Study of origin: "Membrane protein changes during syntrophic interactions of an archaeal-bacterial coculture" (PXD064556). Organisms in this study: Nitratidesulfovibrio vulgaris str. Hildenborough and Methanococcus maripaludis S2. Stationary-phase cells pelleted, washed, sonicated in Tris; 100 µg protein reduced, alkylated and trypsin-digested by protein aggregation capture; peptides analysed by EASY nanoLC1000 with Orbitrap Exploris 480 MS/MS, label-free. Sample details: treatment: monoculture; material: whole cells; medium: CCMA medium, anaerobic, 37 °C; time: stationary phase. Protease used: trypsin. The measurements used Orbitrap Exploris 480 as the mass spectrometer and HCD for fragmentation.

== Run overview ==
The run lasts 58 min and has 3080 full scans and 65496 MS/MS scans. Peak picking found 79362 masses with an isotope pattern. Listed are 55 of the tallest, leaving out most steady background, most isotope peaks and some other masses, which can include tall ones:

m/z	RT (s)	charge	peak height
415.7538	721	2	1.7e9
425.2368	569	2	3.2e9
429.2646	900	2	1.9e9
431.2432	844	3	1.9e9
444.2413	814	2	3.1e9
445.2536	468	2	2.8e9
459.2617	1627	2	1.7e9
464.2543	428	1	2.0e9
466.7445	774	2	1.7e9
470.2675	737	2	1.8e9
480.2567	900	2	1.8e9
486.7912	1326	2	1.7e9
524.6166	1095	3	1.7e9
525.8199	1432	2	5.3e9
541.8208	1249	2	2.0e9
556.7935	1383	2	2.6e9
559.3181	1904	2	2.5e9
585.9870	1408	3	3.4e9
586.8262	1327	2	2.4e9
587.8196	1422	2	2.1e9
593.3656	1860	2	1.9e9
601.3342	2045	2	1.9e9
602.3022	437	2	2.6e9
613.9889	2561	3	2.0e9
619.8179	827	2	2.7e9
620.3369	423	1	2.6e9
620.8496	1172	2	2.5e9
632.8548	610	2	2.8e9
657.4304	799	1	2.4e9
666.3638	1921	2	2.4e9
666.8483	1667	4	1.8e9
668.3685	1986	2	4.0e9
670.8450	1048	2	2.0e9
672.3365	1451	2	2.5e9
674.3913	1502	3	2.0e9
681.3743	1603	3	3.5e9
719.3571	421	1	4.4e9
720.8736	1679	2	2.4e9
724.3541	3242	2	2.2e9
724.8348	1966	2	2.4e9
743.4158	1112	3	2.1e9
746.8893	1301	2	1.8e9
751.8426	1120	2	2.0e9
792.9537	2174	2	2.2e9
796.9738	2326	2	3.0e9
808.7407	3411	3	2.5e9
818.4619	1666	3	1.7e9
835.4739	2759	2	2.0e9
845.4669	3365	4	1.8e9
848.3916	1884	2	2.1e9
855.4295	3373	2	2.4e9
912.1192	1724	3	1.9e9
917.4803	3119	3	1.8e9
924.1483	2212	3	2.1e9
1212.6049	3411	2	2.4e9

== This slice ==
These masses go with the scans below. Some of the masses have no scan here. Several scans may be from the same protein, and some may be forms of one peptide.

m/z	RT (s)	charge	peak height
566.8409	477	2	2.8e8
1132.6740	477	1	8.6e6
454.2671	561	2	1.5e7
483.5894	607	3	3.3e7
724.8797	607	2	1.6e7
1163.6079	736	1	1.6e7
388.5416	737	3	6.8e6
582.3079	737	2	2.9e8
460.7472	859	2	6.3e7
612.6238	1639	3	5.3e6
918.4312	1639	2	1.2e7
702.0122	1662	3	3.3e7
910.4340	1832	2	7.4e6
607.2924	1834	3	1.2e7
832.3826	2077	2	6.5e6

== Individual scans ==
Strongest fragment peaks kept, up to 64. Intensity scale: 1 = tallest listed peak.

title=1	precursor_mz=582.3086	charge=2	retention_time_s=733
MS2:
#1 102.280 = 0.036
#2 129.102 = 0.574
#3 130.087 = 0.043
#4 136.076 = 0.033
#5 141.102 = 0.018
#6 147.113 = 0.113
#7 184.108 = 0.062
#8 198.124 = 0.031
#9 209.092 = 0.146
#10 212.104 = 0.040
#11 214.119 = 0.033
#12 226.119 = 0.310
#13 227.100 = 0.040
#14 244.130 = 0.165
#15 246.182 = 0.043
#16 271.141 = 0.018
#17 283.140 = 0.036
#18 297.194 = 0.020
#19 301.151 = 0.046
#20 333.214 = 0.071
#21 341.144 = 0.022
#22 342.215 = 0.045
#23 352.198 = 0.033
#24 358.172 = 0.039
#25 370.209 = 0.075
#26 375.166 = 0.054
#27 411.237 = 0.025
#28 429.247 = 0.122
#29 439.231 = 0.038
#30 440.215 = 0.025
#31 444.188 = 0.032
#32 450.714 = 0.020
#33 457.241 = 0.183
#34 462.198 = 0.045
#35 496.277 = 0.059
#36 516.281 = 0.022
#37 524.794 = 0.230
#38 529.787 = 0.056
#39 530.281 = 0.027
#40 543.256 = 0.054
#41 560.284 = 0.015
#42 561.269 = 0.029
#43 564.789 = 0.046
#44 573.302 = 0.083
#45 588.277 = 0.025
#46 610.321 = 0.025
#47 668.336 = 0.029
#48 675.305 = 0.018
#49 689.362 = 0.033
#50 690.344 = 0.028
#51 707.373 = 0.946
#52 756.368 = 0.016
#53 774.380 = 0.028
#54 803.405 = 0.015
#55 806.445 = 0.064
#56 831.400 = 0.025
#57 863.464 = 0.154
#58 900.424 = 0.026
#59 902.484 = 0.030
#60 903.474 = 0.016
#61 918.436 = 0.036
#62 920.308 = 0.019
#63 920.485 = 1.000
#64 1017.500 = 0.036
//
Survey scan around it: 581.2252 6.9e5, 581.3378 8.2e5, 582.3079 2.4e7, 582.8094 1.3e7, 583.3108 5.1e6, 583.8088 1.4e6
Proposed sequence: DKGGVPNYSVK (high, 99%)
Interpreted peaks:
129.102	y1-H2O
130.087	y1-NH3
136.076	imm(Y)
147.113	y1
184.108	int PN-CO
212.104	int PN
214.119	int GGV
226.119	b2-H2O
227.100	b2-NH3
244.130	b2
246.182	y2
283.140	b3-H2O
301.151	b3
333.214	y3
341.144	b4-NH3
342.215	int KGGV
358.172	b4
375.166	int PNY
429.247	a5
439.231	b5-H2O
440.215	b5-NH3
450.714	b9-H2O^2+
457.241	b5
462.198	int PNYS
496.277	y4
516.281	y10-NH3^2+
524.794	y10^2+
561.269	int PNYSV
573.302	precursor-H2O^2+
610.321	y5
668.336	b7
689.362	y6-H2O
690.344	y6-NH3
707.373	y6
803.405	a8
806.445	y7
831.400	b8
863.464	y8
900.424	b9-H2O
918.436	b9
920.485	y9
1017.500	b10

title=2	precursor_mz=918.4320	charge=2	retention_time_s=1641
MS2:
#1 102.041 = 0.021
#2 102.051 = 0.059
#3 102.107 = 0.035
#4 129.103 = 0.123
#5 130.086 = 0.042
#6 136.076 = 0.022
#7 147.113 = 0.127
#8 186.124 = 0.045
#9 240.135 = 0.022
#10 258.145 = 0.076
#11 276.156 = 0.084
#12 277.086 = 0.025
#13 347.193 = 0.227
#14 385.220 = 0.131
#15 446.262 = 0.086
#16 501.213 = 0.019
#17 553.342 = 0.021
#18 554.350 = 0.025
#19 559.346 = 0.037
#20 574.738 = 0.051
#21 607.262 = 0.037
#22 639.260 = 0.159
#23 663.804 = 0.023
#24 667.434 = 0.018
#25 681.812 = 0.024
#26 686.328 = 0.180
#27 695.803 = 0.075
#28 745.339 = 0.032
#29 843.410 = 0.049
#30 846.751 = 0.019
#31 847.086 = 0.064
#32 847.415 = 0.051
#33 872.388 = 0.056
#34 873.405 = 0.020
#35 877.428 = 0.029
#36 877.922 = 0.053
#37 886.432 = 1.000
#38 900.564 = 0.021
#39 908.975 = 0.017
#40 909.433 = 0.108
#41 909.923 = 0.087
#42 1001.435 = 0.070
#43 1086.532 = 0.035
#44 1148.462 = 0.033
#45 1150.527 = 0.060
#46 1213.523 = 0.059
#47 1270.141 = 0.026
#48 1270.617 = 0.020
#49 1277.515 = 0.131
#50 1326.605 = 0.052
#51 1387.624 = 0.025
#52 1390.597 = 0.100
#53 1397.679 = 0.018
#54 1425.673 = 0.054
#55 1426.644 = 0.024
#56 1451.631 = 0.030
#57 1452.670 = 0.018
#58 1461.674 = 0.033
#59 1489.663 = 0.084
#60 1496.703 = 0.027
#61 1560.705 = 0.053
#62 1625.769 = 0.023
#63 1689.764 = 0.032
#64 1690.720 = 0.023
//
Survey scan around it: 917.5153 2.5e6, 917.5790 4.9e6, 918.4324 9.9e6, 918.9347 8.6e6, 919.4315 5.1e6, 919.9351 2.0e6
Proposed sequence: RIDWDGEEM(ox)ELVAEK (high, 99%)
Interpreted peaks:
129.103	y1-H2O
130.086	y1-NH3
147.113	y1
258.145	y2-H2O
276.156	y2
277.086	int EM(ox)
347.193	y3
385.220	b3
446.262	y4
559.346	y5
574.738	b9^2+
639.260	b10^2+
686.328	b5
695.803	b11^2+
745.339	b12^2+
872.388	b7
886.432	precursor-CH4SO^2+
909.433	precursor-H2O^2+
909.923	precursor-NH3^2+
1001.435	b8
1086.532	y10-CH4SO
1148.462	b9
1150.527	y10
1277.515	b10
1326.605	b11-CH4SO
1390.597	b11
1425.673	b12-CH4SO
1451.631	y12
1461.674	a12
1489.663	b12
1496.703	b13-CH4SO
1560.705	b13

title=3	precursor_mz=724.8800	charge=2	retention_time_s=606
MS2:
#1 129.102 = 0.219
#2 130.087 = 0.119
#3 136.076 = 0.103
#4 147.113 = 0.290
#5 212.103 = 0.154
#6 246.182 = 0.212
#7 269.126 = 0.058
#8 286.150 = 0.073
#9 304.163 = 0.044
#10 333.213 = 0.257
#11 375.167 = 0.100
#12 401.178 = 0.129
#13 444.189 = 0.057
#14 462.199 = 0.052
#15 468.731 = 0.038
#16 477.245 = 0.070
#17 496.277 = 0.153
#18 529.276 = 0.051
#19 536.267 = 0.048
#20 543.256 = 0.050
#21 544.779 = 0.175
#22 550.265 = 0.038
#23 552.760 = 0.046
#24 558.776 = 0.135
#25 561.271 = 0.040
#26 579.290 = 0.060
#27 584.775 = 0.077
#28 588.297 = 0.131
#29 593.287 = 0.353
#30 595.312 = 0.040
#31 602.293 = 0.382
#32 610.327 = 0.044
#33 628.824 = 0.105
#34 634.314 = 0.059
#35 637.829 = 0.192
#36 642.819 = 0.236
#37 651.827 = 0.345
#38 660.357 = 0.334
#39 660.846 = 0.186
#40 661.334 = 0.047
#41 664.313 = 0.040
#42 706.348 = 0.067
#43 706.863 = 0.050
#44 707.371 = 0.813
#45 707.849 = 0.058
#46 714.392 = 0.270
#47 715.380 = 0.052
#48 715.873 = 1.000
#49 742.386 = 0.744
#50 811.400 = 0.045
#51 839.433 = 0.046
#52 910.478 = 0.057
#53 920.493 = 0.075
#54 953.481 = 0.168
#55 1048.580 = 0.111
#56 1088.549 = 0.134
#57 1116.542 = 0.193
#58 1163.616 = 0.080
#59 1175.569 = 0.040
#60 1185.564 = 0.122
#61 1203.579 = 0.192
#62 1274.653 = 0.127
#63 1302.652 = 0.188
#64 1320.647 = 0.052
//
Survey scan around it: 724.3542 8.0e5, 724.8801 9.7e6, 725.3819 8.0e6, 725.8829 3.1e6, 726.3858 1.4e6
Relative to scan 1, the neutral mass is about 285.14 Da heavier. Shared peaks include scan 1's y1, y2, y3, y4, y5, y6 and y9. Shifted by that mass: scan 1's b2 to 529.276 (b4 here), b5 to 742.386 (b7 here), b7 to 953.481 (b9 here), b8 to 1116.542 (b10 here), b9 to 1203.579 (b11 here).
Proposed sequence: ERDKGGVPNYSVK (high, 99%)
Interpreted peaks:
129.102	y1-H2O
130.087	y1-NH3
136.076	imm(Y)
147.113	y1
212.103	int PN
246.182	y2
269.126	b2-NH3
286.150	b2
333.213	y3
375.167	int PNY
401.178	b3
462.199	int PNYS
468.731	b9-NH3^2+
477.245	b9^2+
496.277	y4
529.276	b4
550.265	b10-NH3^2+
558.776	b10^2+
561.271	int PNYSV
602.293	b11^2+
610.327	y5
642.819	b12-H2O^2+
651.827	b12^2+
660.357	y12^2+
707.371	y6
714.392	a7
715.873	precursor-H2O^2+
742.386	b7
839.433	b8
920.493	y9
953.481	b9
1048.580	y10
1088.549	a10
1116.542	b10
1163.616	y11
1185.564	b11-H2O
1203.579	b11
1274.653	a12
1302.652	b12

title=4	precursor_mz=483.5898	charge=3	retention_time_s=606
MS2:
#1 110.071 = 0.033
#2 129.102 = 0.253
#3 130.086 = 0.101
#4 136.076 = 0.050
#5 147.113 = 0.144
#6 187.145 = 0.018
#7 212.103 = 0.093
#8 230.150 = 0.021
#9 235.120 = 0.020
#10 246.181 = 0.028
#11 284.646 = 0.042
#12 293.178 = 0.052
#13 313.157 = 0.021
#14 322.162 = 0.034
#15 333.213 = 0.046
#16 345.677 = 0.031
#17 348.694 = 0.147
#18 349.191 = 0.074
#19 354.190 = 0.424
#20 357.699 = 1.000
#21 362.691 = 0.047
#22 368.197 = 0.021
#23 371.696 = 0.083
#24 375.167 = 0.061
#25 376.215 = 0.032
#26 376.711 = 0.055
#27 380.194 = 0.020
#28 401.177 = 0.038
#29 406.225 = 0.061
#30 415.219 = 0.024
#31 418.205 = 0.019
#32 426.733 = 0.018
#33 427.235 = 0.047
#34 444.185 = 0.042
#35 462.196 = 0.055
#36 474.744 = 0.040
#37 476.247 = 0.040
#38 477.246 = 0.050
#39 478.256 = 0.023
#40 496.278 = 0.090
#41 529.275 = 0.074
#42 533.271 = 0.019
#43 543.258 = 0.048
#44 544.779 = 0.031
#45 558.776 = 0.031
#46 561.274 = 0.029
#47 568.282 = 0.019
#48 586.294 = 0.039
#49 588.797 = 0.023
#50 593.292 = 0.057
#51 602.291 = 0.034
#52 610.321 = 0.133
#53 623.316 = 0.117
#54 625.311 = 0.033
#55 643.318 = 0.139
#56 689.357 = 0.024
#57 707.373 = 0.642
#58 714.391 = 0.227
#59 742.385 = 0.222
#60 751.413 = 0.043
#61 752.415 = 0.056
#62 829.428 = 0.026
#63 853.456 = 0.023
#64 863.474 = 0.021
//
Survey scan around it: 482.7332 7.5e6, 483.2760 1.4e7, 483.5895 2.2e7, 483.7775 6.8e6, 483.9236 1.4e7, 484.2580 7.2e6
Same neutral mass as scan 3, in a different charge state and at about the same time. The peaks in common include scan 3's b10^2+, b11^2+, y1, y2, y3, y4, y5 and y6.
Proposed sequence: ERDKGGVPNYSVK (high, 99%)
Interpreted peaks:
129.102	y1-H2O
130.086	y1-NH3
136.076	imm(Y)
147.113	y1
212.103	int PN
246.181	y2
284.646	b5-H2O^2+
313.157	b6-H2O^2+
322.162	b6^2+
333.213	y3
345.677	y6-NH3^2+
354.190	y6^2+
362.691	b7-H2O^2+
368.197	int GVPN
371.696	b7^2+
375.167	int PNY
401.177	b3
462.196	int PNYS
477.246	b9^2+
496.278	y4
529.275	b4
558.776	b10^2+
568.282	b5-H2O
586.294	b5
593.292	y5-NH3
602.291	b11^2+
610.321	y5
625.311	b6-H2O
643.318	b6
689.357	y6-H2O
707.373	y6
714.391	a7
742.385	b7

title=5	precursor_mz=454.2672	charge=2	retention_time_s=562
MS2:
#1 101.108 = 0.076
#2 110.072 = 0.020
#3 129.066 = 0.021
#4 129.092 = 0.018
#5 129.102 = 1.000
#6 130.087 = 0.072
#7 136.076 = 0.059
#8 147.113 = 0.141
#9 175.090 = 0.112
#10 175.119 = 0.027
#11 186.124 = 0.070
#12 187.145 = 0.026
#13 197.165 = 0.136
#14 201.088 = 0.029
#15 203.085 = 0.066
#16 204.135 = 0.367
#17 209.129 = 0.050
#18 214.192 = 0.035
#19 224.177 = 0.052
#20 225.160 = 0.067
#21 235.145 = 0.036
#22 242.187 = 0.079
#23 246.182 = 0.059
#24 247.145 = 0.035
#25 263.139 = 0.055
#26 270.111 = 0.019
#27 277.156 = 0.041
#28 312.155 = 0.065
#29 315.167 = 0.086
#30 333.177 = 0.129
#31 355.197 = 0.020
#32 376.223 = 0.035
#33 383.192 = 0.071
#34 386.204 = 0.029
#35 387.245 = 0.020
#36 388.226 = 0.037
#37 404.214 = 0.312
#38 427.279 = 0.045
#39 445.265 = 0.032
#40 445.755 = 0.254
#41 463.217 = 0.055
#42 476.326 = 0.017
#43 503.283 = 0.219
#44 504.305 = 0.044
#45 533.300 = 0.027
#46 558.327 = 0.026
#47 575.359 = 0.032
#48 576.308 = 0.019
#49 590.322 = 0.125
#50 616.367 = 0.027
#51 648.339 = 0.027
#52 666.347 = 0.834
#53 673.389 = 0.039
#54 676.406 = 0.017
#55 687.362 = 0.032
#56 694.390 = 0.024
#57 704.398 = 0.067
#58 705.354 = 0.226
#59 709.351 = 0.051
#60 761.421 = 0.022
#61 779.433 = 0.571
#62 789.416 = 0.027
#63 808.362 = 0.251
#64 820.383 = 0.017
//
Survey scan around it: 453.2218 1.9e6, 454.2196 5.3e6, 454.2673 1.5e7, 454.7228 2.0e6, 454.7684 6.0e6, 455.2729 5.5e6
Proposed sequence: KLYVAEGK (high, 99%)
Interpreted peaks:
101.108	a1
129.102	y1-H2O
130.087	y1-NH3
136.076	imm(Y)
147.113	y1
186.124	y2-H2O
201.088	int AE
204.135	y2
214.192	a2
224.177	b2-H2O
225.160	b2-NH3
235.145	int YV-CO
242.187	b2
263.139	int YV
277.156	int LY
315.167	y3-H2O
333.177	y3
376.223	int LYV
386.204	y4-H2O
388.226	b3-NH3
404.214	y4
445.265	precursor-H2O^2+
445.755	precursor-NH3^2+
463.217	int YVAE
503.283	y5
558.327	b5-NH3
575.359	b5
648.339	y6-H2O
666.347	y6
676.406	a6
704.398	b6
761.421	b7
779.433	y7

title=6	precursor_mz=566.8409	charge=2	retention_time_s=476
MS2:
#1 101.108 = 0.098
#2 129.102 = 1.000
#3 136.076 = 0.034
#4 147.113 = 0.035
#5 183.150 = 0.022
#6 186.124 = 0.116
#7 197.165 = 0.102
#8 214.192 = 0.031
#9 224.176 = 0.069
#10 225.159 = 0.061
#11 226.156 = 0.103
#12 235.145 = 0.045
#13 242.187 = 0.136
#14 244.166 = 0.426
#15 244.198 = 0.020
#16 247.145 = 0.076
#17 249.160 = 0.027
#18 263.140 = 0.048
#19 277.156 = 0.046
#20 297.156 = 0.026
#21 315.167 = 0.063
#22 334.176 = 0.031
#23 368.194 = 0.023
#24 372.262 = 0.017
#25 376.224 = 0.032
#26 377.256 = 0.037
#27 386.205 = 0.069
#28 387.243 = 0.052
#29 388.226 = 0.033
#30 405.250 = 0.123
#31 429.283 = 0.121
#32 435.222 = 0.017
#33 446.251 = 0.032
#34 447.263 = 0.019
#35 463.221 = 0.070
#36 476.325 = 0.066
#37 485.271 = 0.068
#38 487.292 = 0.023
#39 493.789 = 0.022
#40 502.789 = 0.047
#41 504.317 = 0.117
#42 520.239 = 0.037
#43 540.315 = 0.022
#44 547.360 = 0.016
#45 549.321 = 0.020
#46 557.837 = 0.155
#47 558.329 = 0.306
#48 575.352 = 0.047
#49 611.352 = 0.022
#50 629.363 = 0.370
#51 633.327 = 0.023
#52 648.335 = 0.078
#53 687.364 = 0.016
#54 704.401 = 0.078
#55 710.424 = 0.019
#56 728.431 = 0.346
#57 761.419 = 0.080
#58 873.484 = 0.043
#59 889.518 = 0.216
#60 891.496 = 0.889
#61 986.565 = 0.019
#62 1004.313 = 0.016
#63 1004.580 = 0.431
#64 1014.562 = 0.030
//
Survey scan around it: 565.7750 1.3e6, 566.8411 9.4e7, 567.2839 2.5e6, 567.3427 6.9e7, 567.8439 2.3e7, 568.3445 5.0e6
Against scan 5, this peptide measures about 225.15 Da heavier. The peaks in common include scan 5's b2, b5, b6, b7 and y1. Shifted by that mass: that scan's y2 to 429.283 (y4 here), y3 to 558.329 (y5 here), y4 to 629.363 (y6 here), y5 to 728.431 (y7 here), y6 to 891.496 (y8 here).
Proposed sequence: KLYVAEGKPK (high, 99%)
Interpreted peaks:
101.108	a1
129.102	y1-H2O
136.076	imm(Y)
147.113	y1
186.124	int GK
214.192	a2
224.176	b2-H2O
225.159	b2-NH3
226.156	y2-H2O
235.145	int YV-CO
242.187	b2
244.166	y2
249.160	int LY-CO
263.140	int YV
277.156	int LY
297.156	int EGK-H2O
315.167	int EGK
334.176	int YVA
372.262	y3
376.224	int LYV
377.256	a3
386.205	int AEGK
387.243	b3-H2O
388.226	b3-NH3
405.250	b3
429.283	y4
446.251	y8^2+
447.263	int LYVA
463.221	int YVAE
476.325	a4
485.271	b9-NH3^2+
487.292	b4-NH3
493.789	b9^2+
502.789	y9^2+
504.317	b4
540.315	y5-H2O
547.360	a5
557.837	precursor-H2O^2+
558.329	y5
575.352	b5
611.352	y6-H2O
629.363	y6
704.401	b6
710.424	y7-H2O
728.431	y7
761.419	b7
873.484	y8-H2O
889.518	b8
891.496	y8
986.565	b9
1004.580	y9

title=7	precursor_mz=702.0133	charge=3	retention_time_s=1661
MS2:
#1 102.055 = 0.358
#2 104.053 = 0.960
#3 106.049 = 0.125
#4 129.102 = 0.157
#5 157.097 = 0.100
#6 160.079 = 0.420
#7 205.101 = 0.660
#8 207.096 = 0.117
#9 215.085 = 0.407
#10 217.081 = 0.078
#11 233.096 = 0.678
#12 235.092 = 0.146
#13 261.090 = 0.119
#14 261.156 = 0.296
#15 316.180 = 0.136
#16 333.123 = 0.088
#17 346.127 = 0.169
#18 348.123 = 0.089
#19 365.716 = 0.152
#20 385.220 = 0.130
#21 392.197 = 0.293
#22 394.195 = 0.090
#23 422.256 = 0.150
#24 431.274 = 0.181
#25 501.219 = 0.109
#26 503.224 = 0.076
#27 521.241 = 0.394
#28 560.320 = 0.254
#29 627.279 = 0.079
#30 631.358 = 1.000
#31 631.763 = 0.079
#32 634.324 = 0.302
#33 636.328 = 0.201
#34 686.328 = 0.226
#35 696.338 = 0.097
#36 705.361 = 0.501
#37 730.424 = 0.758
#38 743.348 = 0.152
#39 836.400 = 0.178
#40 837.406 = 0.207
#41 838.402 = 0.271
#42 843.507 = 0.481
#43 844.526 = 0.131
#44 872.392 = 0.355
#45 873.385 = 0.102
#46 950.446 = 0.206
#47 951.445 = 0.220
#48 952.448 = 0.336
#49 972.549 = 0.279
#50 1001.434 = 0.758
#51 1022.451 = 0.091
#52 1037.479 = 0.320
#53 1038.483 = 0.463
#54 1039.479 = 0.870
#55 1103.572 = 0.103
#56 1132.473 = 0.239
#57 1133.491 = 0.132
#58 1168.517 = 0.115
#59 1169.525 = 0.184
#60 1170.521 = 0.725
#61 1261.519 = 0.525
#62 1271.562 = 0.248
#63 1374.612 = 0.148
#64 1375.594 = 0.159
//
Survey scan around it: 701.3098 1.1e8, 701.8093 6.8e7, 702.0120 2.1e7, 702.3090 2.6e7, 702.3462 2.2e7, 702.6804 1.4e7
Relative to scan 2, the neutral mass is about 268.17 Da heavier. Recurring here: scan 2's b3, b5, b7 and b8.
Proposed sequence: RIDWDGEEMELVAEKQR (high, 99%)
Interpreted peaks:
102.055	imm(E)
104.053	imm(M)
316.180	y5^2+
365.716	y6^2+
385.220	b3
422.256	y7^2+
431.274	y3
501.219	b8^2+
560.320	y4
631.358	y5
686.328	b5
696.338	precursor-NH3^3+
730.424	y6
743.348	b6
843.507	y7
872.392	b7
972.549	y8
1001.434	b8
1132.473	b9
1261.519	b10
1374.612	b11
Further peaks fit a co-eluting peptide: MTMSNMAIEMGGK, charge 2, m/z 700.81; its peaks: b2 233.096, y3 261.156, y4 392.197, y5 521.241, y6 634.324, y7 705.361, y8 836.400, y9 950.446, y10 1037.479, y11 1168.517

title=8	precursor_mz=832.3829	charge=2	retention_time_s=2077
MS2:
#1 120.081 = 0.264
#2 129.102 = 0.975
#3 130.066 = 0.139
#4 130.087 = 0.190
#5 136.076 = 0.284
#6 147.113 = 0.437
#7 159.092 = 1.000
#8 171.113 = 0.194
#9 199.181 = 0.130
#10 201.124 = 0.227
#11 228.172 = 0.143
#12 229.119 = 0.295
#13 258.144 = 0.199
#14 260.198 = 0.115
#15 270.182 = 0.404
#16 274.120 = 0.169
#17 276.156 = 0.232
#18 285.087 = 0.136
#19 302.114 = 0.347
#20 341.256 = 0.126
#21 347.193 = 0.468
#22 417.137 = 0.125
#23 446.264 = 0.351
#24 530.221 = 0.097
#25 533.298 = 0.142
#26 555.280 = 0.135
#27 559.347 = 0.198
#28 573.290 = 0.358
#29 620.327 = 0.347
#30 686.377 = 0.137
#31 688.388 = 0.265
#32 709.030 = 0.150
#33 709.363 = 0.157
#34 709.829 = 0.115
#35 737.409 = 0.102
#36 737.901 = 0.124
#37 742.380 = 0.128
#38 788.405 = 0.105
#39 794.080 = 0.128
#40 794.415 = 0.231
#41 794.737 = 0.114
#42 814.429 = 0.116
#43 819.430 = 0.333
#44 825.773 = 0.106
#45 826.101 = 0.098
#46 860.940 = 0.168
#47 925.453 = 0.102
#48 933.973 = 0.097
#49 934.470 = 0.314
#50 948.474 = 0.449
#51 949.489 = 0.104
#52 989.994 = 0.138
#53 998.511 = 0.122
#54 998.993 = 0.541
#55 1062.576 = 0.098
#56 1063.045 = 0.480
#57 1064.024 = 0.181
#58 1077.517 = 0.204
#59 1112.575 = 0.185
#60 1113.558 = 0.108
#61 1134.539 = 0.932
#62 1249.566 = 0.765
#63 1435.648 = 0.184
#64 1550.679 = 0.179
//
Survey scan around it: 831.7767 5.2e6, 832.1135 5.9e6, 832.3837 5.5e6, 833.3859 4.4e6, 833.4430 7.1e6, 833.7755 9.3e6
Compared with scan 2, this peptide measures about 172.10 Da lighter. Shared peaks include scan 2's y1, y2, y3, y4 and y5.
Proposed sequence: IDWDGEEMELVAEK (high, 99%)
Interpreted peaks:
129.102	y1-H2O
130.087	y1-NH3
147.113	y1
159.092	imm(W)
171.113	int VA
201.124	a2
229.119	b2
258.144	y2-H2O
274.120	int DW-CO
276.156	y2
302.114	int DW
347.193	y3
446.264	y4
530.221	b4
559.347	y5
688.388	y6
819.430	y7
948.474	y8
1077.517	y9
1134.539	y10
1249.566	y11
1435.648	y12
1550.679	y13

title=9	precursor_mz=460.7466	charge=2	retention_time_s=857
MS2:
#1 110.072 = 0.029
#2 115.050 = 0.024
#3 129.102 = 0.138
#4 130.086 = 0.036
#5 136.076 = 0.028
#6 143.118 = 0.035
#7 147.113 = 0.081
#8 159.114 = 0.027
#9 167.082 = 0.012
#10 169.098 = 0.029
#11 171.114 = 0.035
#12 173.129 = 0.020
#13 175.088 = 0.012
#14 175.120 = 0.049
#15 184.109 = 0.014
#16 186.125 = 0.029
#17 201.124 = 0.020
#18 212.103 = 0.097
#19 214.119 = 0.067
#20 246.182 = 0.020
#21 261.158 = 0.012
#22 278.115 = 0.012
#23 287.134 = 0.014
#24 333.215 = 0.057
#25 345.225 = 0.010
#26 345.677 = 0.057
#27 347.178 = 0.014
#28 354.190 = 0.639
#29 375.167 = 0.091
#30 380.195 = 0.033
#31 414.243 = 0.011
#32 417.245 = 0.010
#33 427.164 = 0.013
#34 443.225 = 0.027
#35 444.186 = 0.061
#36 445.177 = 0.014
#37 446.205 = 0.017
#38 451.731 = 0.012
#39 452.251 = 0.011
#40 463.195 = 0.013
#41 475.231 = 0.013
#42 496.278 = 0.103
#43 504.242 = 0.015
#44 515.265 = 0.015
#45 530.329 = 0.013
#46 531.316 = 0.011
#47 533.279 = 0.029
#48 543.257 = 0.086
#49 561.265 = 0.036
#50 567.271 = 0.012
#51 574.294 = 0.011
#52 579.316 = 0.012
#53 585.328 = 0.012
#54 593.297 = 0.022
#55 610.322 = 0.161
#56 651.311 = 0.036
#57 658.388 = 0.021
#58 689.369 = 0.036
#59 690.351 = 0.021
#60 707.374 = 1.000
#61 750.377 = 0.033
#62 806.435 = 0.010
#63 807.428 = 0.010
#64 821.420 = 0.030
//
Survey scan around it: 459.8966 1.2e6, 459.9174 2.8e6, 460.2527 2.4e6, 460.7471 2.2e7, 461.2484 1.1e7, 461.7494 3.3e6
Against scan 1, the neutral mass is about 243.12 Da lighter. Shared peaks include scan 1's y1, y2, y3, y4, y5, y6 and y7. Shifted by that mass: scan 1's b4 to 115.050 (b2 here), b5 to 214.119 (b3 here).
Proposed sequence: GGVPNYSVK (high, 99%)
Interpreted peaks:
115.050	b2
129.102	y1-H2O
130.086	y1-NH3
136.076	imm(Y)
147.113	y1
184.109	int PN-CO
186.125	a3
212.103	int PN
214.119	b3
246.182	y2
278.115	int NY
333.215	y3
345.677	y6-NH3^2+
354.190	y6^2+
375.167	int PNY
496.278	y4
561.265	int PNYSV
593.297	y5-NH3
610.322	y5
689.369	y6-H2O
690.351	y6-NH3
707.374	y6
806.435	y7

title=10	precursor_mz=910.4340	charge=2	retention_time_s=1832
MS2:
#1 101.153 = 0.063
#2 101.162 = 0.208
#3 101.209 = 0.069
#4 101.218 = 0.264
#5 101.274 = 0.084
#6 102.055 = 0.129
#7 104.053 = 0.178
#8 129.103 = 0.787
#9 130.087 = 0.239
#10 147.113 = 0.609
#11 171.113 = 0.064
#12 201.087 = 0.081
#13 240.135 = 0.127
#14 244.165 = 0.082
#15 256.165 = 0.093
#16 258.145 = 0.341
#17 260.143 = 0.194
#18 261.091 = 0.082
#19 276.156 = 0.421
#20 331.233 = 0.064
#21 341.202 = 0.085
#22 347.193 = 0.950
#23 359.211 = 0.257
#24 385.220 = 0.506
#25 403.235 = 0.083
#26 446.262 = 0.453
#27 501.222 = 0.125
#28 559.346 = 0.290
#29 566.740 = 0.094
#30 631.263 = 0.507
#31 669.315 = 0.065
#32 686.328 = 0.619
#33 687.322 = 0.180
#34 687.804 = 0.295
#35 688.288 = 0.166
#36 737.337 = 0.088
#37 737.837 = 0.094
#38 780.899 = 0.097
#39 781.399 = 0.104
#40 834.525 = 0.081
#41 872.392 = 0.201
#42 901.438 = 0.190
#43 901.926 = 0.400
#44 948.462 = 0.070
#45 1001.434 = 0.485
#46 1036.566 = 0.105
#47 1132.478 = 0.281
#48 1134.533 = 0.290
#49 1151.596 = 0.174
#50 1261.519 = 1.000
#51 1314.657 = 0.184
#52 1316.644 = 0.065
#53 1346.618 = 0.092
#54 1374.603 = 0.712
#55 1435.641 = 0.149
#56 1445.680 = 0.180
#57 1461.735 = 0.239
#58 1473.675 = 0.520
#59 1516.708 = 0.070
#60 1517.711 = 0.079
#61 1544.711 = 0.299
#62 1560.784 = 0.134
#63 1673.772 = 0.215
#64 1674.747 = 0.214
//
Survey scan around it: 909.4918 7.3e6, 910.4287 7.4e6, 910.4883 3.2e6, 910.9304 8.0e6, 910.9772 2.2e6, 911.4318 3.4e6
Compared with scan 2, the neutral mass is about 16.00 Da lighter. Shared peaks include scan 2's b5, b7, b8, y1, y2, y3, y4 and y5. Shifted by that mass, divided by the ion's charge: that scan's b9 to 1132.478, b9^2+ to 566.740, b10 to 1261.519, b10^2+ to 631.263, b11 to 1374.603.
Proposed sequence: RIDWDGEEMELVAEK (high, 99%)
Interpreted peaks:
102.055	imm(E)
104.053	imm(M)
129.103	y1-H2O
130.087	y1-NH3
147.113	y1
171.113	int VA
201.087	int AE
258.145	y2-H2O
261.091	int EM
276.156	y2
347.193	y3
385.220	b3
446.262	y4
501.222	b8^2+
559.346	y5
566.740	b9^2+
631.263	b10^2+
686.328	b5
687.804	b11^2+
737.337	b12^2+
737.837	b12^2+ iso1
872.392	b7
901.926	precursor-NH3^2+
1001.434	b8
1132.478	b9
1134.533	y10
1261.519	b10
1374.603	b11
1435.641	y12
1445.680	a12
1473.675	b12
1516.708	a13
1517.711	a13 iso1
1544.711	b13

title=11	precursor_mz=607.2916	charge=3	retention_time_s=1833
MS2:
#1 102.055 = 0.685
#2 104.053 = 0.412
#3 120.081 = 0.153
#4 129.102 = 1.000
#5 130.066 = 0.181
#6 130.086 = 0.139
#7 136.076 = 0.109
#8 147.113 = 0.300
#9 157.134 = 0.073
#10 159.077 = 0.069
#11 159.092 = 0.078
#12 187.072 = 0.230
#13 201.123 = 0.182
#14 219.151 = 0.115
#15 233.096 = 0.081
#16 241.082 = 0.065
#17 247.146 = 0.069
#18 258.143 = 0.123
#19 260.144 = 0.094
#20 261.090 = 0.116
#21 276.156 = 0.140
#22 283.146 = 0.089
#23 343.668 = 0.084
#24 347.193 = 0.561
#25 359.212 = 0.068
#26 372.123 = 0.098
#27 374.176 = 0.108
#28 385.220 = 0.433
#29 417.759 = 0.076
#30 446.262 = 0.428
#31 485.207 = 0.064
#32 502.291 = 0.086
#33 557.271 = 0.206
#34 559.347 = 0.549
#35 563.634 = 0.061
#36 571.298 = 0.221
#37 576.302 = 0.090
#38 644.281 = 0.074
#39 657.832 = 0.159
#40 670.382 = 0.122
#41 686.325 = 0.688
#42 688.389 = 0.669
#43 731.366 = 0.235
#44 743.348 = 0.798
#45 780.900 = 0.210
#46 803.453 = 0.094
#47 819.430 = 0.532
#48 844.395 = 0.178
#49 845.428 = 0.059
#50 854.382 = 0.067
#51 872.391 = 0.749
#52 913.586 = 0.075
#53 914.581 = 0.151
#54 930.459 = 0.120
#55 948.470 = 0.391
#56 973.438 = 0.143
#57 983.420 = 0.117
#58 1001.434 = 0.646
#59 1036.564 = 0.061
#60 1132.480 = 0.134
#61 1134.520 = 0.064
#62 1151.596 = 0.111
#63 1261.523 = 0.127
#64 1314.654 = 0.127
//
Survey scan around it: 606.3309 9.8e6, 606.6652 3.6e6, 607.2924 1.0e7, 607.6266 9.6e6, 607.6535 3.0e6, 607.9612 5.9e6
Same neutral mass as scan 10, at another charge and at about the same time. Shared peaks include that scan's b8, b9, b10, y1, y2, y3, y4 and y5.
Proposed sequence: RIDWDGEEMELVAEK (high, 99%)
Interpreted peaks:
102.055	imm(E)
104.053	imm(M)
129.102	y1-H2O
130.086	y1-NH3
147.113	y1
159.077	int GE-CO
159.092	imm(W)
187.072	int GE
233.096	int EM-CO
258.143	y2-H2O
261.090	int EM
276.156	y2
343.668	b5^2+
347.193	y3
374.176	int MEL
385.220	b3
446.262	y4
559.347	y5
571.298	b4
670.382	y6-H2O
686.325	b5
688.389	y6
743.348	b6
819.430	y7
844.395	a7
854.382	b7-H2O
872.391	b7
930.459	y8-H2O
948.470	y8
973.438	a8
983.420	b8-H2O
1001.434	b8
1132.480	b9
1261.523	b10
Further peaks fit a co-eluting peptide: MKVFYDSDFKLDALK, charge 3, m/z 607.32; its peaks: b2 260.144, b3 359.212, y9 1036.564, y10 1151.596, y11 1314.654

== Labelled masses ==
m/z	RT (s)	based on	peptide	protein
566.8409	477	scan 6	KLYVAEGKPK	CBS domain-containing protein (Q6LYH5)
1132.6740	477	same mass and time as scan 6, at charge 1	KLYVAEGKPK	CBS domain-containing protein (Q6LYH5)
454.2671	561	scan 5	KLYVAEGK	CBS domain-containing protein (Q6LYH5)
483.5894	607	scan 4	ERDKGGVPNYSVK	CBS domain-containing protein (Q6LYH5)
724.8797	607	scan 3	ERDKGGVPNYSVK	CBS domain-containing protein (Q6LYH5)
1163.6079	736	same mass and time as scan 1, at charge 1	DKGGVPNYSVK	CBS domain-containing protein (Q6LYH5)
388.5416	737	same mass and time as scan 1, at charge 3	DKGGVPNYSVK	CBS domain-containing protein (Q6LYH5)
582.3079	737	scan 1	DKGGVPNYSVK	CBS domain-containing protein (Q6LYH5)
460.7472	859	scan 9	GGVPNYSVK	CBS domain-containing protein (Q6LYH5)
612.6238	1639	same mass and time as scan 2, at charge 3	RIDWDGEEM(ox)ELVAEK	CBS domain-containing protein (Q6LYH5)
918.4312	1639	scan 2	RIDWDGEEM(ox)ELVAEK	CBS domain-containing protein (Q6LYH5)
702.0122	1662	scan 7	RIDWDGEEMELVAEKQR	CBS domain-containing protein (Q6LYH5)
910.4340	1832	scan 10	RIDWDGEEMELVAEK	CBS domain-containing protein (Q6LYH5)
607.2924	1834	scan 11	RIDWDGEEMELVAEK	CBS domain-containing protein (Q6LYH5)
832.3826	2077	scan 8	IDWDGEEMELVAEK	CBS domain-containing protein (Q6LYH5)

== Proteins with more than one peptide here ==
- Scans 1, 2, 3, 4, 5, 6, 7, 8, 9, 10 and 11: 8 peptides of CBS domain-containing protein (MMP1016, Q6LYH5). These scans cover residues 311-323, 331-340 and 346-362 of its 413 residues.